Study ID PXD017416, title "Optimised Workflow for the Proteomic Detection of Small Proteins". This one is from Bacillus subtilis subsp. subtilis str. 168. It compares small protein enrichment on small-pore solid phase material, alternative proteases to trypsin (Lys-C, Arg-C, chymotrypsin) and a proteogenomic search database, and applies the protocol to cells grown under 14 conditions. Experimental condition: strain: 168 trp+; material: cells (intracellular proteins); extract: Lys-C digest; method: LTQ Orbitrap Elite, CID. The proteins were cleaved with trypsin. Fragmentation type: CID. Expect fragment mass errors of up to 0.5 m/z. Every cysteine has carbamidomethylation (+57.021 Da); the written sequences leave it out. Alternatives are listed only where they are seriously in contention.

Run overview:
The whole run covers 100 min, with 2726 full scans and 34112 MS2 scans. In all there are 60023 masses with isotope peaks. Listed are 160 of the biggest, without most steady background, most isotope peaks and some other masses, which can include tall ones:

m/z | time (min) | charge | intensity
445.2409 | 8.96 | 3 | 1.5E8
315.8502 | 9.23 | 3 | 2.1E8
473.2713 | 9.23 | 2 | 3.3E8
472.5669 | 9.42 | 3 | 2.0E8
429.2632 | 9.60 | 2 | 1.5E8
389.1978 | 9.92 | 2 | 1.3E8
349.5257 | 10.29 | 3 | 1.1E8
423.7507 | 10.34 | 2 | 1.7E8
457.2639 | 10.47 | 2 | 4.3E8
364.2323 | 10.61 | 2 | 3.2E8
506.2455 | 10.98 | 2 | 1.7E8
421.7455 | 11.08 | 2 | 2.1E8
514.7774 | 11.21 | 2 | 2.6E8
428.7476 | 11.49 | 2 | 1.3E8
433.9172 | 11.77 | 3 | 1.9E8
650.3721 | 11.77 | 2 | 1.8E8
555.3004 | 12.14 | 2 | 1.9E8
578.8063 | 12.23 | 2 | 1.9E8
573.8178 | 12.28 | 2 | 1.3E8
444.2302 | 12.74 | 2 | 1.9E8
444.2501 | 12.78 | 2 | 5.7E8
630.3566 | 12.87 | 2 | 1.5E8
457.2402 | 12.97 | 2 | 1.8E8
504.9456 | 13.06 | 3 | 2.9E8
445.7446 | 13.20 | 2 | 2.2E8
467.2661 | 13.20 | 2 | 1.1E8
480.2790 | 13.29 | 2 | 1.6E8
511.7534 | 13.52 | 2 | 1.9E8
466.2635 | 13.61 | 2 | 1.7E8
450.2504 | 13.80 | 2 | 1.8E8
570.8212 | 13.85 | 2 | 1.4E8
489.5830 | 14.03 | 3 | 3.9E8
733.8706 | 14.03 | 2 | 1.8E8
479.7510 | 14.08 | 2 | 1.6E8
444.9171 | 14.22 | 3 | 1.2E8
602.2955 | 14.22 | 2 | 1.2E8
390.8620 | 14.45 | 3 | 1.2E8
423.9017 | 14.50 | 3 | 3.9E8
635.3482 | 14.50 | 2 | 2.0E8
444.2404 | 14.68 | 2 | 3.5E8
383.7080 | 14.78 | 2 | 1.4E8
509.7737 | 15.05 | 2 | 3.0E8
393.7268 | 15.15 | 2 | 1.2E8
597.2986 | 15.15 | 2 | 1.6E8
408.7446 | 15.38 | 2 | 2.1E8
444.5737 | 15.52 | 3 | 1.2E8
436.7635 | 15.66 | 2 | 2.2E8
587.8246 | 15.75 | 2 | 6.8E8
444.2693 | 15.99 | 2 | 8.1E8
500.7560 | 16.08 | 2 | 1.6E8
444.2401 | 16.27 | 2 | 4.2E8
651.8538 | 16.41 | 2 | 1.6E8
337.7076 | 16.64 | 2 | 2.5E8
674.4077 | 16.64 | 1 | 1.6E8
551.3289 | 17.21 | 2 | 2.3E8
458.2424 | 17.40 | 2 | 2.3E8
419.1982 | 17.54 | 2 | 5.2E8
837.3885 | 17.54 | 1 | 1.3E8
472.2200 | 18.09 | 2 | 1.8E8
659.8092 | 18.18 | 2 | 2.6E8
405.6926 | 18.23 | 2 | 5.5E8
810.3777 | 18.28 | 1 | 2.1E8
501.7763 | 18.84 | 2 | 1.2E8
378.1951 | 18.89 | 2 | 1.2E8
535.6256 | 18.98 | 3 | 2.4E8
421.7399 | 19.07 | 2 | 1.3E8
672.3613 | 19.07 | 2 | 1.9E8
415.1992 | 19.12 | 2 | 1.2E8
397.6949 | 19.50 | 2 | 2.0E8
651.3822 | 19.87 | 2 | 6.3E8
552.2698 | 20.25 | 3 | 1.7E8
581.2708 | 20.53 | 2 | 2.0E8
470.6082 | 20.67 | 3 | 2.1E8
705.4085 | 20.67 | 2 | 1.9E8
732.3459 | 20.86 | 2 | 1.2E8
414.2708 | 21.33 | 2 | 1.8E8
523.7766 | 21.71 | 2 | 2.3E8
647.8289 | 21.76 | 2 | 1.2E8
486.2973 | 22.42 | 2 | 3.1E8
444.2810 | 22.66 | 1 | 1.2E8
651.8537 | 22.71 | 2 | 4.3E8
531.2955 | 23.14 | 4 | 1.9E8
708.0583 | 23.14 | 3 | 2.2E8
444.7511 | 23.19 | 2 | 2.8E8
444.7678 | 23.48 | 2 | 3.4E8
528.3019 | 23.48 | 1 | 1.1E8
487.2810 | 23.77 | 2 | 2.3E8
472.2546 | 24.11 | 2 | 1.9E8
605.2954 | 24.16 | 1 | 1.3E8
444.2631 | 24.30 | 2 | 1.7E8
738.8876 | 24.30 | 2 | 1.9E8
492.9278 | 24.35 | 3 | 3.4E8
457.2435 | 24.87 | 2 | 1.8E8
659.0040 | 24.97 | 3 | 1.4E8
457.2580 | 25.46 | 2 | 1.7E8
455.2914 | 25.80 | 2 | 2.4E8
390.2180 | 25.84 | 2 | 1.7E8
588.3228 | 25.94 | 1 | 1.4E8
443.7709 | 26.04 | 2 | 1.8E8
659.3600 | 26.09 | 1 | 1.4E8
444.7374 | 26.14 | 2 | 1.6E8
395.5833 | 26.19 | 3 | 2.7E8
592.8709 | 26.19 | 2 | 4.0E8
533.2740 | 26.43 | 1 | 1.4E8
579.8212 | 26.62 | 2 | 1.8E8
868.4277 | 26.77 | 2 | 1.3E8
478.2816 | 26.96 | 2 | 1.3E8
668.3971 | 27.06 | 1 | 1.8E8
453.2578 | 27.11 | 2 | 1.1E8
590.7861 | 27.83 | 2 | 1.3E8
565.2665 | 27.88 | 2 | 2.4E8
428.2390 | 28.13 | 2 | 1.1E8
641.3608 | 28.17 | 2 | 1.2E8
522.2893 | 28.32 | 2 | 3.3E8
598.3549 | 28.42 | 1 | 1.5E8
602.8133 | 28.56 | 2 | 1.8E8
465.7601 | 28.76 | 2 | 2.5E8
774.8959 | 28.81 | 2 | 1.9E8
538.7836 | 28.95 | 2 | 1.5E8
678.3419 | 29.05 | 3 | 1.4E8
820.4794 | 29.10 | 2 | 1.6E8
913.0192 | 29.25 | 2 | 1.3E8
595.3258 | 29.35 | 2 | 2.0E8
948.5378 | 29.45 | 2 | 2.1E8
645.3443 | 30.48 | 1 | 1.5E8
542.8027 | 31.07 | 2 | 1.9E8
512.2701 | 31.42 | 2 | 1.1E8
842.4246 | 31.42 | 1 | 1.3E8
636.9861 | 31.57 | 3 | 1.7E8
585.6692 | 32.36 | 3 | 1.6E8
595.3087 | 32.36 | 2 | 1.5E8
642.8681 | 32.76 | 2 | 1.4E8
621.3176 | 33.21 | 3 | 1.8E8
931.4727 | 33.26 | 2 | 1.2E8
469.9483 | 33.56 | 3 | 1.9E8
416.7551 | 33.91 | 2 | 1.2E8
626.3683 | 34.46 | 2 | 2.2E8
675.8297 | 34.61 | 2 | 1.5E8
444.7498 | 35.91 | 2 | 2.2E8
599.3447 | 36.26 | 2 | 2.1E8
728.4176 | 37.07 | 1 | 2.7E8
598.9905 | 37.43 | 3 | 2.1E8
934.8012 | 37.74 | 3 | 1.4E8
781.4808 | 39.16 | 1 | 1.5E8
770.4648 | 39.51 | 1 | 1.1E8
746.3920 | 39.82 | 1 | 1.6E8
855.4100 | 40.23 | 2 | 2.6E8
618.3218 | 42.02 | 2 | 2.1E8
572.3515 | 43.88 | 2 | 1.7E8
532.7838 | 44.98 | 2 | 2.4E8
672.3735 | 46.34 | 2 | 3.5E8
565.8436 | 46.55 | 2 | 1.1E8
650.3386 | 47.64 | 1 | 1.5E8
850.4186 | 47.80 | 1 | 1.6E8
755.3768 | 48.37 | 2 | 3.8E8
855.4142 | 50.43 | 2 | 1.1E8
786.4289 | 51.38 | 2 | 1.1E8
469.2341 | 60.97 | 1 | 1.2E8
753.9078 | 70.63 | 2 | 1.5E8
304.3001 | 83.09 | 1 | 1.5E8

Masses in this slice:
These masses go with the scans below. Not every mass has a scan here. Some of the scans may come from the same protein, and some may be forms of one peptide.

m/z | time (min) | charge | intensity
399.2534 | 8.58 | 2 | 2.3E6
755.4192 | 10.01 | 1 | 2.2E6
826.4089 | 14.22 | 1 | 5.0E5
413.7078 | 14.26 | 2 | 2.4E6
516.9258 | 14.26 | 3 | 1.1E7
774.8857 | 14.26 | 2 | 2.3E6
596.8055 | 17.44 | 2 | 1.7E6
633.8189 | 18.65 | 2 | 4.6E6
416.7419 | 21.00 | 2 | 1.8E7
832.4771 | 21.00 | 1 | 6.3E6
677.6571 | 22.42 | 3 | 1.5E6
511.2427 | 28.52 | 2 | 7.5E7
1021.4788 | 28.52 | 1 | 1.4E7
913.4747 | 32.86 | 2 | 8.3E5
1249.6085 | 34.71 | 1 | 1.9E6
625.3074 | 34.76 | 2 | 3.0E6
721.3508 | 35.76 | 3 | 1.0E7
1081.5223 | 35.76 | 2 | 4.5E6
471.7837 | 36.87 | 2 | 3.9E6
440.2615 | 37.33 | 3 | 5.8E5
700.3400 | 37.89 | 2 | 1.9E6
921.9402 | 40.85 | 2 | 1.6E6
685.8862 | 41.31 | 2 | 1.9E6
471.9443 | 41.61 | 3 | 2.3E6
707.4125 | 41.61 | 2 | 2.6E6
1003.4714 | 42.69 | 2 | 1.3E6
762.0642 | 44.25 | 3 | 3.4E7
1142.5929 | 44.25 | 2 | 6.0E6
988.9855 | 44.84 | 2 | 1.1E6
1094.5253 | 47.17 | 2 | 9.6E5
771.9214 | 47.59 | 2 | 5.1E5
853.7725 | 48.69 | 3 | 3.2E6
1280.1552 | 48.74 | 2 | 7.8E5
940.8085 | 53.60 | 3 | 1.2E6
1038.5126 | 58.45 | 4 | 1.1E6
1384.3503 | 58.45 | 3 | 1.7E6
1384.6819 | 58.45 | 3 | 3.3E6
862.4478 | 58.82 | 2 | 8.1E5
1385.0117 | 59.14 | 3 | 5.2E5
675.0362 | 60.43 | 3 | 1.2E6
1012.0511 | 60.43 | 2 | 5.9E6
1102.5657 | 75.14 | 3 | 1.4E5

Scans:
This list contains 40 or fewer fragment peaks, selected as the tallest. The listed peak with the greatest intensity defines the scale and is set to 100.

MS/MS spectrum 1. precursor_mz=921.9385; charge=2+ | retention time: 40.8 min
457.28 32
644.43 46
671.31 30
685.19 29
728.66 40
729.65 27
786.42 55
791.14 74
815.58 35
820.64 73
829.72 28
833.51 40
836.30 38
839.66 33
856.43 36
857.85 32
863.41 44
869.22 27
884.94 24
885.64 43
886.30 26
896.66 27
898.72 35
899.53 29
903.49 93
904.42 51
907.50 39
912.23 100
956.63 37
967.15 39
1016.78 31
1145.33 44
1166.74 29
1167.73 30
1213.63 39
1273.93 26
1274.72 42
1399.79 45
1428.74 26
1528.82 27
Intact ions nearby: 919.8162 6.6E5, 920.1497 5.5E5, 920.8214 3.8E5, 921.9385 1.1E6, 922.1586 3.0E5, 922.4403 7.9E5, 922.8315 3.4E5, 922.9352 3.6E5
Proposed sequence: VNTEGEQEAVDTLFYK - very high
Protein: 3-isopropylmalate dehydrogenase (leuB, P05645)
Peaks accounted for:
y3+	457.28
y5+	671.31
y6+	786.42
y14++	815.58
y7+	885.64
y8+	956.63
y10+	1213.63
y12+	1399.79
y13+	1528.82

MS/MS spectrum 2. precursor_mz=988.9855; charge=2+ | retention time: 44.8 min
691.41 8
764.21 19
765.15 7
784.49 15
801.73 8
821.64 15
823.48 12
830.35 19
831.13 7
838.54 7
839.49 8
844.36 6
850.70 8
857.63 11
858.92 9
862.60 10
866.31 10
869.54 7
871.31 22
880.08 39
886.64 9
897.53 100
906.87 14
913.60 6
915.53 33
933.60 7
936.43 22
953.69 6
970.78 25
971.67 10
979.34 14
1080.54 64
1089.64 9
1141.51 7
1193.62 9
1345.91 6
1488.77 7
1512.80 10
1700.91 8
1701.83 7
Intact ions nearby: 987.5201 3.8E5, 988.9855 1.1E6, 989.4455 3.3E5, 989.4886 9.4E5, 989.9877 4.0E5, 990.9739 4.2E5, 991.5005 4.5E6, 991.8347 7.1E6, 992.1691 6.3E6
Proposed sequence: RALEEANLPFNEQFVAE - high
Protein: Catabolite control protein A (ccpA, P25144)
Peaks accounted for:
b7+	784.49
a8+	869.54
b15++	880.08
b8+	897.53
b16++	915.53
y9+	1080.54
b10+	1141.51
y10+	1193.62
b13+	1512.80

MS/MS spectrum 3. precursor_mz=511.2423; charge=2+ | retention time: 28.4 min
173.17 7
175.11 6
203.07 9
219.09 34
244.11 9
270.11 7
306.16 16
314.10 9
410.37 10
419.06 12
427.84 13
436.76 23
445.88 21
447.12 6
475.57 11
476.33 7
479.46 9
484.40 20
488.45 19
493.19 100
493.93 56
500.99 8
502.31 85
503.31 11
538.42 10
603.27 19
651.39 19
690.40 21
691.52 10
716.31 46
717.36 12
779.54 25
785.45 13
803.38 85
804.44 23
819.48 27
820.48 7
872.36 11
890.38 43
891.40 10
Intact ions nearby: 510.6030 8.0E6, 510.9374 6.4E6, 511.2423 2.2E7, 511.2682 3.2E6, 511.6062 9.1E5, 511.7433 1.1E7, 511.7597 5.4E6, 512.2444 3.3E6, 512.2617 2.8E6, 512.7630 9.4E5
Proposed sequence: DSEDRLSSL - very high
Protein: Uncharacterized protein YabR (yabR, P37560)
Peaks accounted for:
a2+	175.11
b2+	203.07
y2+	219.09
y3+	306.16
b3-H2O+	314.10
y7++	410.37
b8++	445.88
b4+	447.12
precursor-H2O++	502.31
b5+	603.27
y6+	690.40
y6+ M+1	691.52
b6+	716.31
b6+ M+1	717.36
b7+	803.38
b7+ M+1	804.44
y7+	819.48
y7+ M+1	820.48
b8-H2O+	872.36
b8+	890.38
b8+ M+1	891.40

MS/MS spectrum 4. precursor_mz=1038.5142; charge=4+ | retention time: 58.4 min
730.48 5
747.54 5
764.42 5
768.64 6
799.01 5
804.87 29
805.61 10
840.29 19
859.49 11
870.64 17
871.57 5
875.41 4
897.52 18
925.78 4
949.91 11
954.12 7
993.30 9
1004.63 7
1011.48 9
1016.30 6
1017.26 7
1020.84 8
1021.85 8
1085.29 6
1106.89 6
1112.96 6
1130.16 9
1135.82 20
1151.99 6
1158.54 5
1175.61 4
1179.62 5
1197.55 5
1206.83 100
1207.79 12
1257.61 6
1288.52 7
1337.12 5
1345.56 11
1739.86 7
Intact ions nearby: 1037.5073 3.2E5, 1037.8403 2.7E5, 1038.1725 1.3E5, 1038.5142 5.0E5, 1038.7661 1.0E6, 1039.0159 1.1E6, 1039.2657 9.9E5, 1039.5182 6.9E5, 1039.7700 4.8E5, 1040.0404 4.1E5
Proposed sequence: STLFNAITQAGAESANYPFCTIDPNVGIVEVPDDRLQK - high
Protein: Ribosome-binding ATPase YchF (ychF, P37518)
Peaks accounted for:
b7-NH3+	730.48
b7+	747.54
y21+++	804.87
y15++	840.29
y22+++	859.49
b17++	870.64
y16++ or y23+++	897.52
y25+++	949.91
y17++	954.12
y26+++	993.30
y18++	1004.63
y31+++	1135.82
b12+	1175.61
b22++	1179.62
y21++	1206.83
y22++	1288.52
y23++	1345.56
b17+	1739.86

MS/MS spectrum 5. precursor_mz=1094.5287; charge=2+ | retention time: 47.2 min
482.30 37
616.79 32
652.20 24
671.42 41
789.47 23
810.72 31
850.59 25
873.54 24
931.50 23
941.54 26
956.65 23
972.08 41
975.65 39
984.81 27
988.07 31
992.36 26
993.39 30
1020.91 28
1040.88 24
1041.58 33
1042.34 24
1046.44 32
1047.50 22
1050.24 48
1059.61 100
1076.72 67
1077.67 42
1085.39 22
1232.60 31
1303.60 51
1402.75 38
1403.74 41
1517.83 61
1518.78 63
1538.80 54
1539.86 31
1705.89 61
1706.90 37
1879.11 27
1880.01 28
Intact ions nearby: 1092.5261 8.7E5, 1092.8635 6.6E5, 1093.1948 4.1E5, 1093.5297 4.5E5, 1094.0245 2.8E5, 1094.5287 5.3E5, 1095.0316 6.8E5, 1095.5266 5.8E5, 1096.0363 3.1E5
Proposed sequence: unknown

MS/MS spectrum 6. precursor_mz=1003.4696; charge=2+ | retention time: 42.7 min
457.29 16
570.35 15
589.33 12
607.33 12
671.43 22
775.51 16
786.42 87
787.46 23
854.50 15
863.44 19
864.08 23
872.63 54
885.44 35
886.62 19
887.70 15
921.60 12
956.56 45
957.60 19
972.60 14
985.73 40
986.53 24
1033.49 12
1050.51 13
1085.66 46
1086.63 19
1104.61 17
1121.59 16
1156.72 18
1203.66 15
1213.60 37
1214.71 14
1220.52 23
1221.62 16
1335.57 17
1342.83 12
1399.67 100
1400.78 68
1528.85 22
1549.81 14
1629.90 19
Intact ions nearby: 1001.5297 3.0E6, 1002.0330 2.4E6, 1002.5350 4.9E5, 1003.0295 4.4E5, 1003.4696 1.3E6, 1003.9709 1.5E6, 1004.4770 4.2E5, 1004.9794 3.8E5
Compared with scan 1, this peptide measures about 163.06 Da heavier. The peaks in common include scan 1's y3+, y5+, y6+, y7+, y8+, y10+, y12+ and y13+.
Proposed sequence: YVNTEGEQEAVDTLFYK - very high
Protein: 3-isopropylmalate dehydrogenase (leuB, P05645)
Peaks accounted for:
y3+	457.29
y4+	570.35
b5-H2O+	589.33
b5+	607.33
y5+	671.43
y6+	786.42
y6+ M+1	787.46
y15-H2O++	863.44
y15++	872.63
y7+	885.44
y7+ M+1	886.62
y8+	956.56
y8+ M+1	957.60
b9-NH3+	1033.49
b9+	1050.51
y9+	1085.66
y9+ M+1	1086.63
b10+	1121.59
y10+	1213.60
y10+ M+1	1214.71
b11+	1220.52
b11+ M+1	1221.62
b12+	1335.57
y11+	1342.83
y12+	1399.67
y12+ M+1	1400.78
y13+	1528.85
b14+	1549.81
y14+	1629.90

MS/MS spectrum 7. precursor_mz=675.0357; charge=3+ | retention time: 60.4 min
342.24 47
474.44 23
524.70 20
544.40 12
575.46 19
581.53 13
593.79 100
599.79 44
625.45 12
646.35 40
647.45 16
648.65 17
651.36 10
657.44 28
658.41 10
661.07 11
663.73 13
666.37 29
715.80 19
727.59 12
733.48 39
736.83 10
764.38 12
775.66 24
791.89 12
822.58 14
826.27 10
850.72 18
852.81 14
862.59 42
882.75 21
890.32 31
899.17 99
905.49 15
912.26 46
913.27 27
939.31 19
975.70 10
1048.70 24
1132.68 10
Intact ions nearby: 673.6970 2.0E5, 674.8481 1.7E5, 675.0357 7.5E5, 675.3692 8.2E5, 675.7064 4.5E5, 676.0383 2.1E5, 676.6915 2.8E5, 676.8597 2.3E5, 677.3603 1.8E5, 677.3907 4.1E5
Proposed sequence: LLPGDGIGPEVLESATDVLK - very high
Protein: 3-isopropylmalate dehydrogenase (leuB, P05645)
Peaks accounted for:
y4+	474.44
y5+	575.46
b12++	581.53
y6+ or b13++	646.35
b7+	666.37
y7+	733.48
y15++	764.38
b16++	775.66
y17++	850.72
y8+	862.59
b18++	882.75
y18++	899.17
b19++	939.31
y9+	975.70
b11+	1048.70

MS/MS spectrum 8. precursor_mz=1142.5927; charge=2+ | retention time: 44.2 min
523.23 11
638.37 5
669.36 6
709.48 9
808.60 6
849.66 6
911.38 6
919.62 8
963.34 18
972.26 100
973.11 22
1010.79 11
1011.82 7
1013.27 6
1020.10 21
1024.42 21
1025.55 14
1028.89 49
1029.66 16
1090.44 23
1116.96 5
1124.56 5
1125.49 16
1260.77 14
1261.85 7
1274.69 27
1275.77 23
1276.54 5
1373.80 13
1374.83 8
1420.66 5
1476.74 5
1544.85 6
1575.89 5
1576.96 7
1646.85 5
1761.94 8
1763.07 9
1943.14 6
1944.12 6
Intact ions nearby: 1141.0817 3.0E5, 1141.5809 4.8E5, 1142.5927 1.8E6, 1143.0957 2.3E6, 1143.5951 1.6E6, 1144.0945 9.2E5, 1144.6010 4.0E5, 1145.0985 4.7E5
Proposed sequence: VELPGGSTGLVHISEVADNYVK - high
Protein: Uncharacterized protein YabR (yabR, P37560)
Peaks accounted for:
y4+	523.23
y5+	638.37
y6+	709.48
y7+	808.60
b10+	911.38
y8-H2O+	919.62
y19-H2O++	963.34
y19++	972.26
b11+	1010.79
b11+ M+1	1011.82
y9+	1024.42
y9+ M+1	1025.55
y20++	1028.89
b13+	1260.77
b13+ M+1	1261.85
y11+	1274.69
y11+ M+1	1275.77
y12+	1373.80
y12+ M+1	1374.83
b15+	1476.74
b16+	1575.89
b17+	1646.85
b18+	1761.94
b18+ M+1	1763.07
y19+	1943.14
y19+ M+1	1944.12

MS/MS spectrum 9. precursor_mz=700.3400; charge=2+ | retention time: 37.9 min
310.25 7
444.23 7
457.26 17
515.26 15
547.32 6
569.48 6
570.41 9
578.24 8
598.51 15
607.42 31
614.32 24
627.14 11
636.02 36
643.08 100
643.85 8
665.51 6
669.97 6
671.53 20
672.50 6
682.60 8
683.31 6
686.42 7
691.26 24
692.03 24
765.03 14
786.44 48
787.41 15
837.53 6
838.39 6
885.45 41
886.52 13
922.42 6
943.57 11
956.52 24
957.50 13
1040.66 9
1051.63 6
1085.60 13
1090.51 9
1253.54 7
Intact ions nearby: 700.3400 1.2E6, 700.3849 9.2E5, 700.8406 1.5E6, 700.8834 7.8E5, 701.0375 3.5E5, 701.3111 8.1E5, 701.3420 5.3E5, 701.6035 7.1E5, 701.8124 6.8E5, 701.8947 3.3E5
Against scan 1, the neutral mass is about 443.20 Da lighter. The peaks in common include scan 1's y3+, y5+, y6+, y7+ and y8+. Moved by the same mass: that scan's y13+ to 1085.60 (y9+ here).
Proposed sequence: GEQEAVDTLFYK - very high
Protein: 3-isopropylmalate dehydrogenase (leuB, P05645)
Peaks accounted for:
y2+	310.25
b4+	444.23
y3+	457.26
b5+	515.26
y4+	570.41
y10-H2O++	598.51
y10++	607.42
b6+	614.32
y5+	671.53
y5+ M+1	672.50
precursor-H2O++	691.26
y6+	786.44
y6+ M+1	787.41
y7+	885.45
y7+ M+1	886.52
b9+	943.57
y8+	956.52
y8+ M+1	957.50
y9+	1085.60
b10+	1090.51
b11+	1253.54

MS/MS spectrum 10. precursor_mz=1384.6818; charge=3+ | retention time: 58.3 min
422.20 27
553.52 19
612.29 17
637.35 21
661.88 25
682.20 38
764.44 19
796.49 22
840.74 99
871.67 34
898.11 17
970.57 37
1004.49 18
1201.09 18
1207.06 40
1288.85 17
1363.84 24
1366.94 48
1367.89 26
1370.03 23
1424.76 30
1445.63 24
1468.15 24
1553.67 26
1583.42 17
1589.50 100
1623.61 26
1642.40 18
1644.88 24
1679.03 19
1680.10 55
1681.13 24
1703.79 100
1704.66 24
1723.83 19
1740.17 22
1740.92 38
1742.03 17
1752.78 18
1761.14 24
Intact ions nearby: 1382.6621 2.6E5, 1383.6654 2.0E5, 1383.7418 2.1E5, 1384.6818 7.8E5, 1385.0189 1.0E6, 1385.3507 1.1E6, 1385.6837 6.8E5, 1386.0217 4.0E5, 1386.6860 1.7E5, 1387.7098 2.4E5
Relative to scan 4, this peptide measures about 1.00 Da heavier. The peaks in common include scan 4's b17+, y15++, y21++ and y22++.
Proposed sequence: STLFNAITQAGAESANYPFCTIDPN[Deamidated]VGIVEVPDDRLQK - moderate; else STLFNAITQAGAESANYPFCTIDPNVGIVEVPDDRLQ[Deamidated]K - very low
Protein: Ribosome-binding ATPase YchF (ychF, P37518), if the peptide is right
Peaks accounted for (top candidate):
y15++	840.74
y7+	871.67
y8+	970.57
y21++	1207.06
y22++	1288.85
a14+	1363.84
y25++	1424.76
y13+	1468.15
y28++	1553.67
y15+	1680.10
y15+ M+1	1681.13
y31++	1703.79
b17+	1740.17

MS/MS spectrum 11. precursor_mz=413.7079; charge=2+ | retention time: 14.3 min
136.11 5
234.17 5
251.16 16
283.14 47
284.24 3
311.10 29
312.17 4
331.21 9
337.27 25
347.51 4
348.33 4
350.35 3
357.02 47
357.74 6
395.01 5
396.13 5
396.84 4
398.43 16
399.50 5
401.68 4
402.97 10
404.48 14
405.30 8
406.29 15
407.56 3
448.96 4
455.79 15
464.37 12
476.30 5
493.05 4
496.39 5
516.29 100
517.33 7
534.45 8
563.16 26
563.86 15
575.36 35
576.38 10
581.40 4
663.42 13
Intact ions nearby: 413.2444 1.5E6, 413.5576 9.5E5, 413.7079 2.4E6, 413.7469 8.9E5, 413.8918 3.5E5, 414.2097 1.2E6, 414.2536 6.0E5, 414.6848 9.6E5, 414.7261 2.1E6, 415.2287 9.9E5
Proposed sequence: YFGQPSK - high
Protein: 3-isopropylmalate dehydrogenase (leuB, P05645)
Peaks accounted for:
y2+	234.17
a2+	283.14
b2+	311.10
y3+	331.21
y5+	516.29
y5+ M+1	517.33
b5-H2O+	575.36
b5-H2O+ M+1	576.38
y6+	663.42

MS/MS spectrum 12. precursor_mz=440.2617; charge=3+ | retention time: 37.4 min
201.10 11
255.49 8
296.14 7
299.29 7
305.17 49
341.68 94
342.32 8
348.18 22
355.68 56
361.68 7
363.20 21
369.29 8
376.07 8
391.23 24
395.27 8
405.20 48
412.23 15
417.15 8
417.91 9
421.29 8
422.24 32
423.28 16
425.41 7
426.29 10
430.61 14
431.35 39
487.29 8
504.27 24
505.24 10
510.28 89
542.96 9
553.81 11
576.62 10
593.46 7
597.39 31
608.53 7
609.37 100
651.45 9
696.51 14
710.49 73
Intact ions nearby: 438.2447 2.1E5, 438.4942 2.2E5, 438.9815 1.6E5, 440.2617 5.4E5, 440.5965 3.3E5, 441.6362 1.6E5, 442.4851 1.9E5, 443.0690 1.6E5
Proposed sequence: LVRDLIVFTDK - very high
Protein: Uncharacterized protein YjqA (yjqA, O34593)
Peaks accounted for:
y5-H2O++	296.14
b5++	299.29
y5++	305.17
b6++	355.68
y6++	361.68
y3+	363.20
b3+	369.29
b7++	405.20
y4+	510.28
y9++	553.81
b5+	597.39
y5+	609.37
b6+	710.49

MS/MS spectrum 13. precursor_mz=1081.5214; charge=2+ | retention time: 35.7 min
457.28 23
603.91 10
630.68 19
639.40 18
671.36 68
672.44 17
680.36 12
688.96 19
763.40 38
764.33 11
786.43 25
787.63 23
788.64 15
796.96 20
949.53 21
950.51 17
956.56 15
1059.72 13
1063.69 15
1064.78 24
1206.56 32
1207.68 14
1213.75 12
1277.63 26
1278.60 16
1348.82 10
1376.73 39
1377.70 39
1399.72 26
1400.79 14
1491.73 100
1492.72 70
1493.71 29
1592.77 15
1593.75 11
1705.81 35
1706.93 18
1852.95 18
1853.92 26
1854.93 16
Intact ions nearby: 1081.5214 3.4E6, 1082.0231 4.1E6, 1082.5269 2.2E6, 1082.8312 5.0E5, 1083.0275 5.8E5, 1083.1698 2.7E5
Compared with scan 6, the neutral mass is about 156.10 Da heavier. The peaks in common include scan 6's y3+, y5+, y6+, y8+, y10+ and y12+. Moved by the same mass: scan 6's b5+ to 763.40 (b6+ here), b9+ to 1206.56 (b10+ here), b10+ to 1277.63 (b11+ here), b11+ to 1376.73 (b12+ here), b12+ to 1491.73 (b13+ here).
Proposed sequence: RYVNTEGEQEAVDTLFYK - very high
Protein: 3-isopropylmalate dehydrogenase (leuB, P05645)
Peaks accounted for:
y3+	457.28
b10++	603.91
b11++	639.40
y5+	671.36
y5+ M+1	672.44
b12++	688.96
b6+	763.40
b6+ M+1	764.33
y6+	786.43
b14++	796.96
b8+	949.53
b8+ M+1	950.51
y8+	956.56
b10+	1206.56
b10+ M+1	1207.68
y10+	1213.75
b11+	1277.63
b11+ M+1	1278.60
b12+	1376.73
b12+ M+1	1377.70
y12+	1399.72
y12+ M+1	1400.79
b13+	1491.73
b13+ M+1	1492.72
b14+	1592.77
b14+ M+1	1593.75
b15+	1705.81
b15+ M+1	1706.93
b16+	1852.95
b16+ M+1	1853.92

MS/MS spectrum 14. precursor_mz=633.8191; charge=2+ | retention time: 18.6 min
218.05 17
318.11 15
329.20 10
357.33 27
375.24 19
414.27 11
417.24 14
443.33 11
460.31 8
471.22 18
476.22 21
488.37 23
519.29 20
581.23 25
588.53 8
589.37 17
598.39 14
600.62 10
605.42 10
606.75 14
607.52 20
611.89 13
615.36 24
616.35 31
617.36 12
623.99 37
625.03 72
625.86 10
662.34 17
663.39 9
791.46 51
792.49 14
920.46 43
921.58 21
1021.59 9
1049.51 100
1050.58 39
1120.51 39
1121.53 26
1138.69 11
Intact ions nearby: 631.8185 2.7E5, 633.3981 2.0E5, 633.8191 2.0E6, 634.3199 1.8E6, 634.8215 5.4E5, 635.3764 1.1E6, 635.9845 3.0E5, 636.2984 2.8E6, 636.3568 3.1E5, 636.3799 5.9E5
Proposed sequence: RTSFGLEEEAK - very high
Protein: 3-isopropylmalate dehydrogenase (leuB, P05645)
Peaks accounted for:
y2+	218.05
y3-H2O+	329.20
y4+	476.22
precursor-H2O++	625.03
b6+	662.34
b6+ M+1	663.39
b7+	791.46
b7+ M+1	792.49
b8+	920.46
b8+ M+1	921.58
b9+	1049.51
b9+ M+1	1050.58
b10+	1120.51
b10+ M+1	1121.53

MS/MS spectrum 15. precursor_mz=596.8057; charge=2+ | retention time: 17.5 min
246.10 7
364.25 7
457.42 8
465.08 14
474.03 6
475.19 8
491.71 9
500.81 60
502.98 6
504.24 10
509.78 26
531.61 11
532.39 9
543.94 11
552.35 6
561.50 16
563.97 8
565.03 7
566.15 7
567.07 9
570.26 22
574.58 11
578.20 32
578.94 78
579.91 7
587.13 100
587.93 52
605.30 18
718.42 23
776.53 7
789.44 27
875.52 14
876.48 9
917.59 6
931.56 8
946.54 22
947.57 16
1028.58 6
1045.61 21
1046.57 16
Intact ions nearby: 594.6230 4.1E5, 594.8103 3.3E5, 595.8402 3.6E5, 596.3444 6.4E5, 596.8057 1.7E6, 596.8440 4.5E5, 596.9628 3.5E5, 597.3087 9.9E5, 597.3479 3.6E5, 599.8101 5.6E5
Proposed sequence: SSTQAITEEVK - very high
Protein: 3-isopropylmalate dehydrogenase (leuB, P05645)
Peaks accounted for:
y2+	246.10
b5+	475.19
y9-H2O++	500.81
y4+	504.24
y9++	509.78
b6-H2O+	570.26
y5+	605.30
y6+	718.42
y7+	789.44
y8+	917.59
b10-H2O+	1028.58

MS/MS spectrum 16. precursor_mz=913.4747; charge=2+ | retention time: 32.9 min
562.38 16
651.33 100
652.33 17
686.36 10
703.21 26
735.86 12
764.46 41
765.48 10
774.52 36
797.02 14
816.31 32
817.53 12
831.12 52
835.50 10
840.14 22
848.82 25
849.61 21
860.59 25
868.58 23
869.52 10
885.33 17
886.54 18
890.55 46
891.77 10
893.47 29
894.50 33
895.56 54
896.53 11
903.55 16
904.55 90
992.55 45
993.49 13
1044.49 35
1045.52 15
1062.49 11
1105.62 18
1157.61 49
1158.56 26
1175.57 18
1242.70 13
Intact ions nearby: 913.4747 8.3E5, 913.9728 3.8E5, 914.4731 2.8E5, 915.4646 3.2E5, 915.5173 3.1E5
Proposed sequence: EPVEEHIVELPHRIE - very high
Protein: Catabolite control protein A (ccpA, P25144)
Peaks accounted for:
y5+	651.33
y5+ M+1	652.33
y11++	686.36
b6-H2O+	703.21
y6+	764.46
y6+ M+1	765.48
b14++ or y14-H2O++	840.14
y7+	893.47
precursor-H2O++	904.55
y8+	992.55
y8+ M+1	993.49
b9-H2O+	1044.49
b9-H2O+ M+1	1045.52
b9+	1062.49
y9+	1105.62
b10-H2O+	1157.61
b10-H2O+ M+1	1158.56
b10+	1175.57
y10+	1242.70

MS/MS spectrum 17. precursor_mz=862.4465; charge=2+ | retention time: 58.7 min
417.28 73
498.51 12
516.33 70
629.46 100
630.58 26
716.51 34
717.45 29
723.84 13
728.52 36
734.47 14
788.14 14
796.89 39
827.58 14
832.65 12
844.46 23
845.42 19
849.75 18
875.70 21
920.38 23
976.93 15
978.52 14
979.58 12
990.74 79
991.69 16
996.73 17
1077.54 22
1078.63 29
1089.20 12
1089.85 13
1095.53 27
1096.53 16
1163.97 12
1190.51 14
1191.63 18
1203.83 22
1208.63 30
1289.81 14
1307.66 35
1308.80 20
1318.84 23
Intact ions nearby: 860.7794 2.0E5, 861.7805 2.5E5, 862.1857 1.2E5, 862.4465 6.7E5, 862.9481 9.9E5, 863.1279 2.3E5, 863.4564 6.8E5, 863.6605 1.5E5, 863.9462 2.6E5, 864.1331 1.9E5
Proposed sequence: EYIDNVDFVIVREL - very high
Protein: 3-isopropylmalate dehydrogenase (leuB, P05645)
Peaks accounted for:
y3+	417.28
y4+	516.33
y5+	629.46
y5+ M+1	630.58
y12++	716.51
y6+	728.52
b6+	734.47
b13++	796.89
y7+	875.70
b8-H2O+	978.52
y8+	990.74
y8+ M+1	991.69
b9-H2O+	1077.54
b9-NH3+	1078.63
b9+	1095.53
b9+ M+1	1096.53
b10-NH3+	1191.63
y10+	1203.83
b10+	1208.63
b11+	1307.66
b11+ M+1	1308.80
y11+	1318.84

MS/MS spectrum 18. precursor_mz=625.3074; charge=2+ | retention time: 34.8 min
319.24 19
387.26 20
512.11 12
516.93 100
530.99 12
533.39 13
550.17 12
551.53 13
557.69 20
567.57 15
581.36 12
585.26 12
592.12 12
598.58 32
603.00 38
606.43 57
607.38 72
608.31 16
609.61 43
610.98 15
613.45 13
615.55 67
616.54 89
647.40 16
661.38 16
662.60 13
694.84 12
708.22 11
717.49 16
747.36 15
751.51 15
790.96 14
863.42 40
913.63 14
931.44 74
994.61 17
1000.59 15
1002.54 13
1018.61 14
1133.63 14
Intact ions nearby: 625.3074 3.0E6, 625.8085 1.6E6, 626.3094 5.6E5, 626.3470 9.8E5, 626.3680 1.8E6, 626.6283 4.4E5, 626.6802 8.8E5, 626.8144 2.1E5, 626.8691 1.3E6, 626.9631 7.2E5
Proposed sequence: AAIMSENTISNV - very high
Protein: 3-isopropylmalate dehydrogenase (leuB, P05645)
Peaks accounted for:
y3+	319.24
b4+	387.26
y5+	533.39
b6-H2O+	585.26
precursor-H2O++	616.54
y6+	647.40
b7+	717.49
y8+	863.42
b9-H2O+	913.63
b9+	931.44
y9+	994.61
b10-H2O+	1000.59
b10+	1018.61

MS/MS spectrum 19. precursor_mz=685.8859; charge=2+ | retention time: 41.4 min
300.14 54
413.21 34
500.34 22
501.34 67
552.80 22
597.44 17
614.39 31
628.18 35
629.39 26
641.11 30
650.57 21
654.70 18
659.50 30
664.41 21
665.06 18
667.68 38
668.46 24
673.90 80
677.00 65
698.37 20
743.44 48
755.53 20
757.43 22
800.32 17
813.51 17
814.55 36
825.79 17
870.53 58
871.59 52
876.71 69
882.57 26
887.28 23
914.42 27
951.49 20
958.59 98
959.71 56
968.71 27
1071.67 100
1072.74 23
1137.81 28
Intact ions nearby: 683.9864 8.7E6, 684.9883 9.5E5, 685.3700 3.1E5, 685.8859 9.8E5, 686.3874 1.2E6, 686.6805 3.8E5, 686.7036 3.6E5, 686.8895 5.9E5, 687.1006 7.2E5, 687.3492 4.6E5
Proposed sequence: IWISGAELPAVSK - very high
Protein: Uncharacterized protein YjqA (yjqA, O34593)
Peaks accounted for:
b2+	300.14
b3+	413.21
b4+	500.34
y5+	501.34
y6-NH3+	597.44
y6+	614.39
precursor-H2O++	677.00
y7+	743.44
b7+	757.43
y8+	814.55
b8+	870.53
y10+	958.59
y10+ M+1	959.71
y11+	1071.67
y11+ M+1	1072.74
b11+	1137.81

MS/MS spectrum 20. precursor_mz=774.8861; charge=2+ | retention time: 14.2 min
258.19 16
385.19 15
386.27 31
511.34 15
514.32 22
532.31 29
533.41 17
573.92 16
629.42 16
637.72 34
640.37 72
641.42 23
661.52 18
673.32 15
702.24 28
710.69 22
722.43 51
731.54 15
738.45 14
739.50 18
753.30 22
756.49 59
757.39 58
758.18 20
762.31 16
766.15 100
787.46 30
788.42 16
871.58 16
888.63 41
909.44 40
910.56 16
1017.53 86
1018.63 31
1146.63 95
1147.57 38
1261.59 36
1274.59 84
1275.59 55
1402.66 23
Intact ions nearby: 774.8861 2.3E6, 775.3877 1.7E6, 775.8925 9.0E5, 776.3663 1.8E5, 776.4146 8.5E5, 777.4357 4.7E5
Proposed sequence: PARSVEFTEEQQK - very high
Protein: Ribosome-binding ATPase YchF (ychF, P37518)
Peaks accounted for:
y2-NH3+	258.19
y3-H2O+ or b7-H2O++	385.19
y3-NH3+	386.27
b5+	511.34
y4-H2O+	514.32
y4+	532.31
b10++	573.92
b6+	640.37
b6+ M+1	641.42
y5+	661.52
y6+	762.31
precursor-H2O++	766.15
b7+	787.46
b7+ M+1	788.42
b8+	888.63
y7+	909.44
y7+ M+1	910.56
b9+	1017.53
b9+ M+1	1018.63
b10+	1146.63
b10+ M+1	1147.57
b11+	1274.59
b11+ M+1	1275.59
b12+	1402.66

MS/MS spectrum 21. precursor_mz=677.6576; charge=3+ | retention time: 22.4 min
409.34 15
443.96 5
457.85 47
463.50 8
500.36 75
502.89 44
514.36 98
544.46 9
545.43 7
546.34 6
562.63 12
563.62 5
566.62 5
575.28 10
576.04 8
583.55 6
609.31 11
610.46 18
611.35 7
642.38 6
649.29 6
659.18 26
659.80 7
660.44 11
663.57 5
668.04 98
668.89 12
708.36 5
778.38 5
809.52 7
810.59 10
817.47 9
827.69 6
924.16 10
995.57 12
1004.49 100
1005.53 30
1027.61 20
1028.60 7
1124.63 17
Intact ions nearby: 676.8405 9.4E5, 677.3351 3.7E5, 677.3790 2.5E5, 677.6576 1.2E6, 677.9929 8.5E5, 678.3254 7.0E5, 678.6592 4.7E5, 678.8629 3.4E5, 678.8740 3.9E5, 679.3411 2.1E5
Proposed sequence: AIDEHHNPLPEETVAACK - very high
Protein: 3-isopropylmalate dehydrogenase (leuB, P05645)
Peaks accounted for:
b7++	409.34
b8++	457.85
y9++	502.89
b9++	514.36
b10++	562.63
y6+	649.29
y7+	778.38
b7+	817.47
b15++	827.69
y16++	924.16
y9+	1004.49
y9+ M+1	1005.53
b9+	1027.61
b9+ M+1	1028.60
b10+	1124.63

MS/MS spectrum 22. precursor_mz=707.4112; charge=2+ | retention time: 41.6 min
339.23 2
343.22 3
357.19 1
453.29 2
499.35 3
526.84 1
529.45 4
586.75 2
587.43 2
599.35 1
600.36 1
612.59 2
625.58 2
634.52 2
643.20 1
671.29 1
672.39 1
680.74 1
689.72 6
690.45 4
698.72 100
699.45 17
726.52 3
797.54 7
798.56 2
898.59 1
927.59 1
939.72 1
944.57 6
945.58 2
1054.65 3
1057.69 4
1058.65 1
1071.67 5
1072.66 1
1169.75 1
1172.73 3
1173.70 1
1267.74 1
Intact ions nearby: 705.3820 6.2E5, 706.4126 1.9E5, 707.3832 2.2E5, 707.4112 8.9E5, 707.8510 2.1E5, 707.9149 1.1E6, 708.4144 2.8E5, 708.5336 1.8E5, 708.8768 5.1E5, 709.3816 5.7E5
Proposed sequence: QLDLFANLRPVK - very high
Protein: 3-isopropylmalate dehydrogenase (leuB, P05645)
Peaks accounted for:
b3-H2O+	339.23
y3+	343.22
b4-NH3+	453.29
y4+	499.35
y9++	529.45
y10++	586.75
b5-NH3+	600.36
precursor-H2O++	698.72
y6+	726.52
y7+	797.54
y7+ M+1	798.56
y8+	944.57
y8+ M+1	945.58
b9-NH3+	1054.65
y9+	1057.69
y9+ M+1	1058.65
b9+	1071.67
b9+ M+1	1072.66
y10+	1172.73
y10+ M+1	1173.70

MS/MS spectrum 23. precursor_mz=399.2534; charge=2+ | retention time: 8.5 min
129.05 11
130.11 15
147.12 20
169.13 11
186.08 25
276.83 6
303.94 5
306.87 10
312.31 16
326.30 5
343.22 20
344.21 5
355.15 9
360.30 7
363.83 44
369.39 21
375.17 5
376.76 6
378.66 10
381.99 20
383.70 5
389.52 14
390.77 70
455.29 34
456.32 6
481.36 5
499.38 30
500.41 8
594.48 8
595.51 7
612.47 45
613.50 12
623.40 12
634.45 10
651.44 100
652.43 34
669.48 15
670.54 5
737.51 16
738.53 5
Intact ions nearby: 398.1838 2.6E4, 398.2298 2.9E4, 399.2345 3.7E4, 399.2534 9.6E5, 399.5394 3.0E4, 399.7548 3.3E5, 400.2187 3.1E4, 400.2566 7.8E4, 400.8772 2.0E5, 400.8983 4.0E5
Compared with scan 22, the neutral mass is about 616.32 Da lighter. Recurring here: scan 22's y3+ and y4+. Moved by the same mass: scan 22's b9+ to 455.29 (b4+ here).
Proposed sequence: ANLRPVK - very high
Protein: 3-isopropylmalate dehydrogenase (leuB, P05645)
Peaks accounted for:
y1-H2O+	129.05
y1-NH3+	130.11
y1+	147.12
b2-NH3+	169.13
b2+	186.08
b5++	276.83
y5++	306.87
y3+	343.22
y6++	363.83
b4+	455.29
b4+ M+1	456.32
y4-H2O+	481.36
y4+	499.38
y4+ M+1	500.41
y5+	612.47
y5+ M+1	613.50
a6+	623.40
b6-NH3+	634.45
b6+	651.44
b6+ M+1	652.43

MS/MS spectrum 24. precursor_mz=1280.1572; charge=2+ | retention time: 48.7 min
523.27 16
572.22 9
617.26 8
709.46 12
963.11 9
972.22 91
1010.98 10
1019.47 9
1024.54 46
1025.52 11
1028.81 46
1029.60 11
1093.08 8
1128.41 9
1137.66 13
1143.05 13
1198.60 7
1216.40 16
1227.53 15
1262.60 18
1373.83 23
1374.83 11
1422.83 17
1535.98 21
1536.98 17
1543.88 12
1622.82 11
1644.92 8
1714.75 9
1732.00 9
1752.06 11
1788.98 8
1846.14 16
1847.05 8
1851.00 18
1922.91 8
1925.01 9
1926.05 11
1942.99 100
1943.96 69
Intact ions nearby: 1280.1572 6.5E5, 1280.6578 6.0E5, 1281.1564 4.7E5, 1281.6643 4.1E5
Compared with scan 8, the neutral mass is about 275.13 Da heavier. Recurring here: that scan's y4+, y6+, y9+, y12+, y19+, y19++ and y20++. Shifted by that mass: that scan's b13+ to 1535.98 (b16+ here), b15+ to 1752.06 (b18+ here), b16+ to 1851.00 (b19+ here).
Proposed sequence: GAFVELPGGSTGLVHISEVADNYVK - very high
Protein: Uncharacterized protein YabR (yabR, P37560)
Peaks accounted for:
y4+	523.27
b6+	617.26
y6+	709.46
y19-H2O++	963.11
y19++	972.22
y9+	1024.54
y9+ M+1	1025.52
y20++	1028.81
y21++	1093.08
y10+	1137.66
y23++	1216.40
y12+	1373.83
y12+ M+1	1374.83
b15+	1422.83
b16+	1535.98
b16+ M+1	1536.98
y14+	1543.88
b17+	1622.82
y15+	1644.92
y16+	1732.00
b18+	1752.06
y17+	1788.98
y18+	1846.14
y18+ M+1	1847.05
b19+	1851.00
y19-H2O+	1925.01
y19+	1942.99
y19+ M+1	1943.96

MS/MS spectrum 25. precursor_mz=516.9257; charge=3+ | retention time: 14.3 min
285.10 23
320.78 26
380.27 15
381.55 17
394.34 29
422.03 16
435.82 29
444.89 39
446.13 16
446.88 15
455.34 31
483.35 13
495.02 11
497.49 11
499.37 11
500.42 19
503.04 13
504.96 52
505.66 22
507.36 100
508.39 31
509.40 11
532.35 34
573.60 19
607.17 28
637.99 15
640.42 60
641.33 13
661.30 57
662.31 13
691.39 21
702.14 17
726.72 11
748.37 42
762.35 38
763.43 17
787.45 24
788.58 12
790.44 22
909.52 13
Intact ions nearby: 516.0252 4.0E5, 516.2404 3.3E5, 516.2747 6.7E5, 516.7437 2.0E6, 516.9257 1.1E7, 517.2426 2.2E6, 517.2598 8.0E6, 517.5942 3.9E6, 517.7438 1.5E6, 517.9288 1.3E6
Same neutral mass as scan 20, at another charge and at about the same time. Shared peaks include that scan's b6+, b7+, y4+, y5+, y6+ and y7+.
Proposed sequence: PARSVEFTEEQQK - very high
Protein: Ribosome-binding ATPase YchF (ychF, P37518)
Peaks accounted for:
b6++	320.78
b7++ or b4-H2O+	394.34
b8-H2O++	435.82
b8++	444.89
y7++	455.34
a5+	483.35
b9-H2O++	500.42
y4+	532.35
b11++	637.99
b6+	640.42
b6+ M+1	641.33
y5+	661.30
y5+ M+1	662.31
b12++	702.14
y12++	726.72
y6+	762.35
y6+ M+1	763.43
b7+	787.45
b7+ M+1	788.58
y7+	909.52

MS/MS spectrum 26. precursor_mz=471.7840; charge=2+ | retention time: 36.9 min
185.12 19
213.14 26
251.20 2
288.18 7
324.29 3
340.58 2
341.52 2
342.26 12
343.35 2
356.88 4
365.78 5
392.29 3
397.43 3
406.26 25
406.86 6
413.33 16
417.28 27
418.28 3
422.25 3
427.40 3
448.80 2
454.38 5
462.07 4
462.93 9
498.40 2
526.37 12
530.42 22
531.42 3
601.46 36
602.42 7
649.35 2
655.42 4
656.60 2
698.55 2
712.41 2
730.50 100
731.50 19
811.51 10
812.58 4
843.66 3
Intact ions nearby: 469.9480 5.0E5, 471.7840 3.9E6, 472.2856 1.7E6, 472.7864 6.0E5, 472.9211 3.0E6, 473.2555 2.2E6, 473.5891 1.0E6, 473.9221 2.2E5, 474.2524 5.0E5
Proposed sequence: VLEAIERL - very high
Protein: Catabolite control protein A (ccpA, P25144)
Peaks accounted for:
a2+	185.12
b2+	213.14
y2+	288.18
b3-H2O+	324.29
b3+	342.26
y6++	365.78
b7++	406.26
b4+	413.33
y3+	417.28
y3+ M+1	418.28
y7++	422.25
precursor-H2O++	462.93
a5+	498.40
b5+	526.37
y4+	530.42
y4+ M+1	531.42
y5+	601.46
y5+ M+1	602.42
b6+	655.42
b6+ M+1	656.60
y6-H2O+	712.41
y6+	730.50
y6+ M+1	731.50
b7+	811.51
b7+ M+1	812.58
y7+	843.66

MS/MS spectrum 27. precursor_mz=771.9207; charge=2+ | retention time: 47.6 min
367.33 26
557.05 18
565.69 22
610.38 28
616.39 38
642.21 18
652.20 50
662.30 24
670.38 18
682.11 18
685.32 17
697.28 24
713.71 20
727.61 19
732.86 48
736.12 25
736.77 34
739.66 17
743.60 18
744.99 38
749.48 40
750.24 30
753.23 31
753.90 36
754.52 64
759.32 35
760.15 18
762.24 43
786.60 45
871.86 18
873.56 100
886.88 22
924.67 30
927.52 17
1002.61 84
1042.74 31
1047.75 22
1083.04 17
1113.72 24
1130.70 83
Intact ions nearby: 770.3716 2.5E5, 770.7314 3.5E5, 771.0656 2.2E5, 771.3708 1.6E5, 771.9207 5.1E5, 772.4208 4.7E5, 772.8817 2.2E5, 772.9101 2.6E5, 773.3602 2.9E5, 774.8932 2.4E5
Proposed sequence: ELGIQESGLDQLIK - high
Protein: Ribosome-binding ATPase YchF (ychF, P37518)
Peaks accounted for:
y10-H2O++	557.05
y5+	616.39
b6+	670.38
y7+	786.60
y8+	873.56
b9+	927.52
y9+	1002.61
y10-NH3+	1113.72
y10+	1130.70

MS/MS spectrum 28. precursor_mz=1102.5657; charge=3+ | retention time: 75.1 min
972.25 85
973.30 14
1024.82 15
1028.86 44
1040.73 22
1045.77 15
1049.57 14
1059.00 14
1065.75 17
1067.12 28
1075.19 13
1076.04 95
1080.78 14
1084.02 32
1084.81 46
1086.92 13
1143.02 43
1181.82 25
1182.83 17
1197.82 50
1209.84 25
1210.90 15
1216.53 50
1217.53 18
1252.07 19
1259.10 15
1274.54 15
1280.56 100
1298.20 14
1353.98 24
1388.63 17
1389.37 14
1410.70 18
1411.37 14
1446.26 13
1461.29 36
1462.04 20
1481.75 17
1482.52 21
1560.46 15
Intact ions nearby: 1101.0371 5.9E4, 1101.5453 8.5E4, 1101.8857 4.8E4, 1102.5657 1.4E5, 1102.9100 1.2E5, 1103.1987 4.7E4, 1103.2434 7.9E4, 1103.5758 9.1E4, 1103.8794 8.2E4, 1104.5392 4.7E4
Against scan 24, the neutral mass is about 746.38 Da heavier. Shared peaks include that scan's y19++, y20++ and y23++.
Proposed sequence: ITGITNFGAFVELPGGSTGLVHISEVADNYVK - high
Protein: Uncharacterized protein YabR (yabR, P37560)
Peaks accounted for:
y19++	972.25
y20++	1028.86
b22-H2O++	1076.04
y22++	1143.02
y23++	1216.53
y24++	1252.07
y11+	1274.54
y25++	1280.56
y26++	1353.98
y27++	1410.70
y28++	1461.29

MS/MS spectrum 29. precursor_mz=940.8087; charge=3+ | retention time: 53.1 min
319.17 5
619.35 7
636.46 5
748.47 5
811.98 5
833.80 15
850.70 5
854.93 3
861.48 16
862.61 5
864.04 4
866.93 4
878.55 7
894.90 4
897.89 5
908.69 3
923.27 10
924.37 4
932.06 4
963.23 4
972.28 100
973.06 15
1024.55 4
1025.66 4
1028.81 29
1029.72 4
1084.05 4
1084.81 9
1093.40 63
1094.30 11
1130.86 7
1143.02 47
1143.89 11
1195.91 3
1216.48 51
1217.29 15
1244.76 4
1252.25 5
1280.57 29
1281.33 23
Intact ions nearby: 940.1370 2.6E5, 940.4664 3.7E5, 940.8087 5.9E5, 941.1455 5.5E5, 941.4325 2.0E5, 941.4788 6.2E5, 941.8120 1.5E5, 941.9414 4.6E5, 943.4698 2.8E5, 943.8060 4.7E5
Against scan 24, the neutral mass is about 261.10 Da heavier. Recurring here: that scan's y9+, y19++, y20++, y21++ and y23++. Shifted by that mass: scan 24's b6+ to 878.55 (b8+ here).
Proposed sequence: NFGAFVELPGGSTGLVHISEVADNYVK - high
Protein: Uncharacterized protein YabR (yabR, P37560)
Peaks accounted for:
b3+	319.17
b6-NH3+	619.35
b6+	636.46
b7-NH3+	748.47
b17-H2O++	833.80
b8-NH3+	861.48
b8-NH3+ M+1	862.61
b8+	878.55
y17++	894.90
y18++	923.27
y19-H2O++	963.23
y19++	972.28
y9+	1024.55
y20++	1028.81
y21++	1093.40
y22++	1143.02
y23++	1216.48
y25++	1280.57

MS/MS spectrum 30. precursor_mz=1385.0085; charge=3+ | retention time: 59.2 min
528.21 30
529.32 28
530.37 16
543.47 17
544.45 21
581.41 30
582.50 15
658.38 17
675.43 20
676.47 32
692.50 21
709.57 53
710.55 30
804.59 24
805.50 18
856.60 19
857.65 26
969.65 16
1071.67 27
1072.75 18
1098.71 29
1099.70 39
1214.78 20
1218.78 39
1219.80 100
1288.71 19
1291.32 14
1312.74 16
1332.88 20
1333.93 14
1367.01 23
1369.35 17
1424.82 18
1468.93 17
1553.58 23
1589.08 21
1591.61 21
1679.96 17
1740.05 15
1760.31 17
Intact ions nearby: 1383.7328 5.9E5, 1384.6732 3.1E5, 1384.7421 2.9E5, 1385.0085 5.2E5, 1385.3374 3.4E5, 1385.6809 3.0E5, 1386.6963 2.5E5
Proposed sequence: STLFNAITQAGAESANYPFCTIDPNVGIVEVPDDRLQ[Deamidated]K via the M+1 peak - very low; else STLFNAITQAGAESAN[Deamidated]YPFCTIDPNVGIVEVPDDRLQ[Deamidated]K - very low; else STLFNAITQAGAESAN[Deamidated]YPFCTIDPN[Deamidated]VGIVEVPDDRLQK - very low; else STLFNAITQ[Deamidated]AGAESANYPFCTIDPNVGIVEVPDDRLQ[Deamidated]K - very low
Protein: Ribosome-binding ATPase YchF (ychF, P37518), if the peptide is right
Peaks accounted for (top candidate):
y22++	1288.71
y11+	1312.74
y25++	1424.82
y13+	1468.93
y28++	1553.58
y29++	1589.08
b30++	1591.61
y15+	1679.96
b17+	1740.05
y32++	1760.31

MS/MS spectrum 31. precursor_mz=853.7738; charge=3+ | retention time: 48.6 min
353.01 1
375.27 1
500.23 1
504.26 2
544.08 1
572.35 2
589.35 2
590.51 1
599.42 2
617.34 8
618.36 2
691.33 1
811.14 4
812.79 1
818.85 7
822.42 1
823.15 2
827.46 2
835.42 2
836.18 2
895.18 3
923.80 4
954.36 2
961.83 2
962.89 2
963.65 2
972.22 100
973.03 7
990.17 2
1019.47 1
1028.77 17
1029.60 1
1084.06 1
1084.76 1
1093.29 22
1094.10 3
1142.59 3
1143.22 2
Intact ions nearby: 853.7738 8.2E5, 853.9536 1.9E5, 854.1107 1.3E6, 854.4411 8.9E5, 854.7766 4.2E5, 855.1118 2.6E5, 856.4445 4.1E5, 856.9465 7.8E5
The same neutral mass as scan 24, in a different charge state and at about the same time. Shared peaks include that scan's b6+, y19++, y20++ and y21++.
Proposed sequence: GAFVELPGGSTGLVHISEVADNYVK - high
Protein: Uncharacterized protein YabR (yabR, P37560)
Peaks accounted for:
a6+	589.35
b6+	617.34
b6+ M+1	618.36
y23+++	811.14
y15++	823.15
y17++	895.18
y18++	923.80
y19++	972.22
y20++	1028.77
y21++	1093.29
y22++	1142.59

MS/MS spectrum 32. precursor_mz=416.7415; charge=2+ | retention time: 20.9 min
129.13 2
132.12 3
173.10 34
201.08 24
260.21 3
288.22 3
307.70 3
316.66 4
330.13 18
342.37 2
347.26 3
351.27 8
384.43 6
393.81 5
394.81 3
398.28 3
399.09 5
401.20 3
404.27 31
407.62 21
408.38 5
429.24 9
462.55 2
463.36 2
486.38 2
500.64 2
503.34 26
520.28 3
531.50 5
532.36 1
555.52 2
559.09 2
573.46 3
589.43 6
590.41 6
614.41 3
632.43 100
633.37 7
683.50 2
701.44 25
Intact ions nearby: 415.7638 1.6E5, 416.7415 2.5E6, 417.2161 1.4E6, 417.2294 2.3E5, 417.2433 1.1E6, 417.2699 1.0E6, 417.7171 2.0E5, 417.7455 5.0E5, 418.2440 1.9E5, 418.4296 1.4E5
Proposed sequence: SIEVGSKL - very high
Protein: Uncharacterized protein YabR (yabR, P37560)
Peaks accounted for:
y1+	132.12
a2+	173.10
b2+	201.08
y2+	260.21
y6++	316.66
b3+	330.13
y3+	347.26
b7++	351.27
y4+	404.27
precursor-H2O++	407.62
b4+	429.24
y5+	503.34
b6+	573.46
y6-H2O+	614.41
y6+	632.43
y6+ M+1	633.37
b7+	701.44

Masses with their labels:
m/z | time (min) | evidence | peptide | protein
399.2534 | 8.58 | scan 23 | ANLRPVK | leuB
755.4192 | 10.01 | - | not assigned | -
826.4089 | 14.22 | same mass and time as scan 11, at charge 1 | YFGQPSK | leuB
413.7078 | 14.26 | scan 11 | YFGQPSK | leuB
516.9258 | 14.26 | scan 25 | PARSVEFTEEQQK | ychF
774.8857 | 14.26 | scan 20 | PARSVEFTEEQQK | ychF
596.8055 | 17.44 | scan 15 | SSTQAITEEVK | leuB
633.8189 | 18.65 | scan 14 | RTSFGLEEEAK | leuB
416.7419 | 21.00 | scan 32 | SIEVGSKL | yabR
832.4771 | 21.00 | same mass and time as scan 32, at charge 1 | SIEVGSKL | yabR
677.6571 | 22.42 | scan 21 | AIDEHHNPLPEETVAACK | leuB
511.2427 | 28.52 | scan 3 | DSEDRLSSL | yabR
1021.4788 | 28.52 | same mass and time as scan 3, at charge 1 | DSEDRLSSL | yabR
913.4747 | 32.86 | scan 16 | EPVEEHIVELPHRIE | ccpA
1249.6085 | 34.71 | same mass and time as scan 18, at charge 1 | AAIMSENTISNV | leuB
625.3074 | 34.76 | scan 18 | AAIMSENTISNV | leuB
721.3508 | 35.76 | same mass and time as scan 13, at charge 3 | RYVNTEGEQEAVDTLFYK | leuB
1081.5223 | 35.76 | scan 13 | RYVNTEGEQEAVDTLFYK | leuB
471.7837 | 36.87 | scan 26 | VLEAIERL | ccpA
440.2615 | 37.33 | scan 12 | LVRDLIVFTDK | yjqA
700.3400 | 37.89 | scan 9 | GEQEAVDTLFYK | leuB
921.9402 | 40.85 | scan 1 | VNTEGEQEAVDTLFYK | leuB
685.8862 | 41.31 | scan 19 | IWISGAELPAVSK | yjqA
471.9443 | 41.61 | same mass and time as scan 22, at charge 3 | QLDLFANLRPVK | leuB
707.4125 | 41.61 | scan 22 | QLDLFANLRPVK | leuB
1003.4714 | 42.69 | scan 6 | YVNTEGEQEAVDTLFYK | leuB
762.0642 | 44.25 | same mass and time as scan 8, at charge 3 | VELPGGSTGLVHISEVADNYVK | yabR
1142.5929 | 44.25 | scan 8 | VELPGGSTGLVHISEVADNYVK | yabR
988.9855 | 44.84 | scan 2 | RALEEANLPFNEQFVAE | ccpA
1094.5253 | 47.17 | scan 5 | not assigned | -
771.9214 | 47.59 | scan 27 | ELGIQESGLDQLIK | ychF
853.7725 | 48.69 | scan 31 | GAFVELPGGSTGLVHISEVADNYVK | yabR
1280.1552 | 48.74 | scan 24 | GAFVELPGGSTGLVHISEVADNYVK | yabR
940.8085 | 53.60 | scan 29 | NFGAFVELPGGSTGLVHISEVADNYVK | yabR
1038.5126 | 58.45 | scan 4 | STLFNAITQAGAESANYPFCTIDPNVGIVEVPDDRLQK | ychF
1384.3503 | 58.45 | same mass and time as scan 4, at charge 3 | STLFNAITQAGAESANYPFCTIDPNVGIVEVPDDRLQK | ychF
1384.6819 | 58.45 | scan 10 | STLFNAITQAGAESANYPFCTIDPN[Deamidated]VGIVEVPDDRLQK (uncertain) | ychF, if the peptide is right
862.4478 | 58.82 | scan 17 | EYIDNVDFVIVREL | leuB
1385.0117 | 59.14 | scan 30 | STLFNAITQAGAESANYPFCTIDPNVGIVEVPDDRLQ[Deamidated]K via the M+1 peak (only a guess) | ychF, if the peptide is right
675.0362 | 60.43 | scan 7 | LLPGDGIGPEVLESATDVLK | leuB
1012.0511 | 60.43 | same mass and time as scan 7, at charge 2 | LLPGDGIGPEVLESATDVLK | leuB
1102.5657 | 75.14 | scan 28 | ITGITNFGAFVELPGGSTGLVHISEVADNYVK | yabR

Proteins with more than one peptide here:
- Scans 1, 6, 7, 9, 11, 13, 14, 15, 17, 18, 21, 22 and 23: 13 peptides of 3-isopropylmalate dehydrogenase (leuB, P05645). These scans cover residues 7-26, 47-64, 98-109, 123-136, 141-165, 307-317 and 343-365 of its 365 residues.
- Scans 2, 16 and 26: 3 peptides of Catabolite control protein A (ccpA, P25144). These scans cover residues 38-45, 203-219 and 313-327 of its 334 residues.
- Scans 3, 8, 24, 28, 29, 31 and 32: 6 peptides of Uncharacterized protein YabR (yabR, P37560). These scans cover residues 2-9, 13-44 and 104-112 of its 128 residues.
- Scans 4, 20, 25 and 27: 3 peptides of Ribosome-binding ATPase YchF (ychF, P37518). These scans cover residues 16-53, 177-189 and 261-274 of its 366 residues. Scans 10 and 30 may belong here too.
- Scans 12 and 19: 2 peptides of Uncharacterized protein YjqA (yjqA, O34593). These scans cover residues 39-49 and 93-105 of its 125 residues.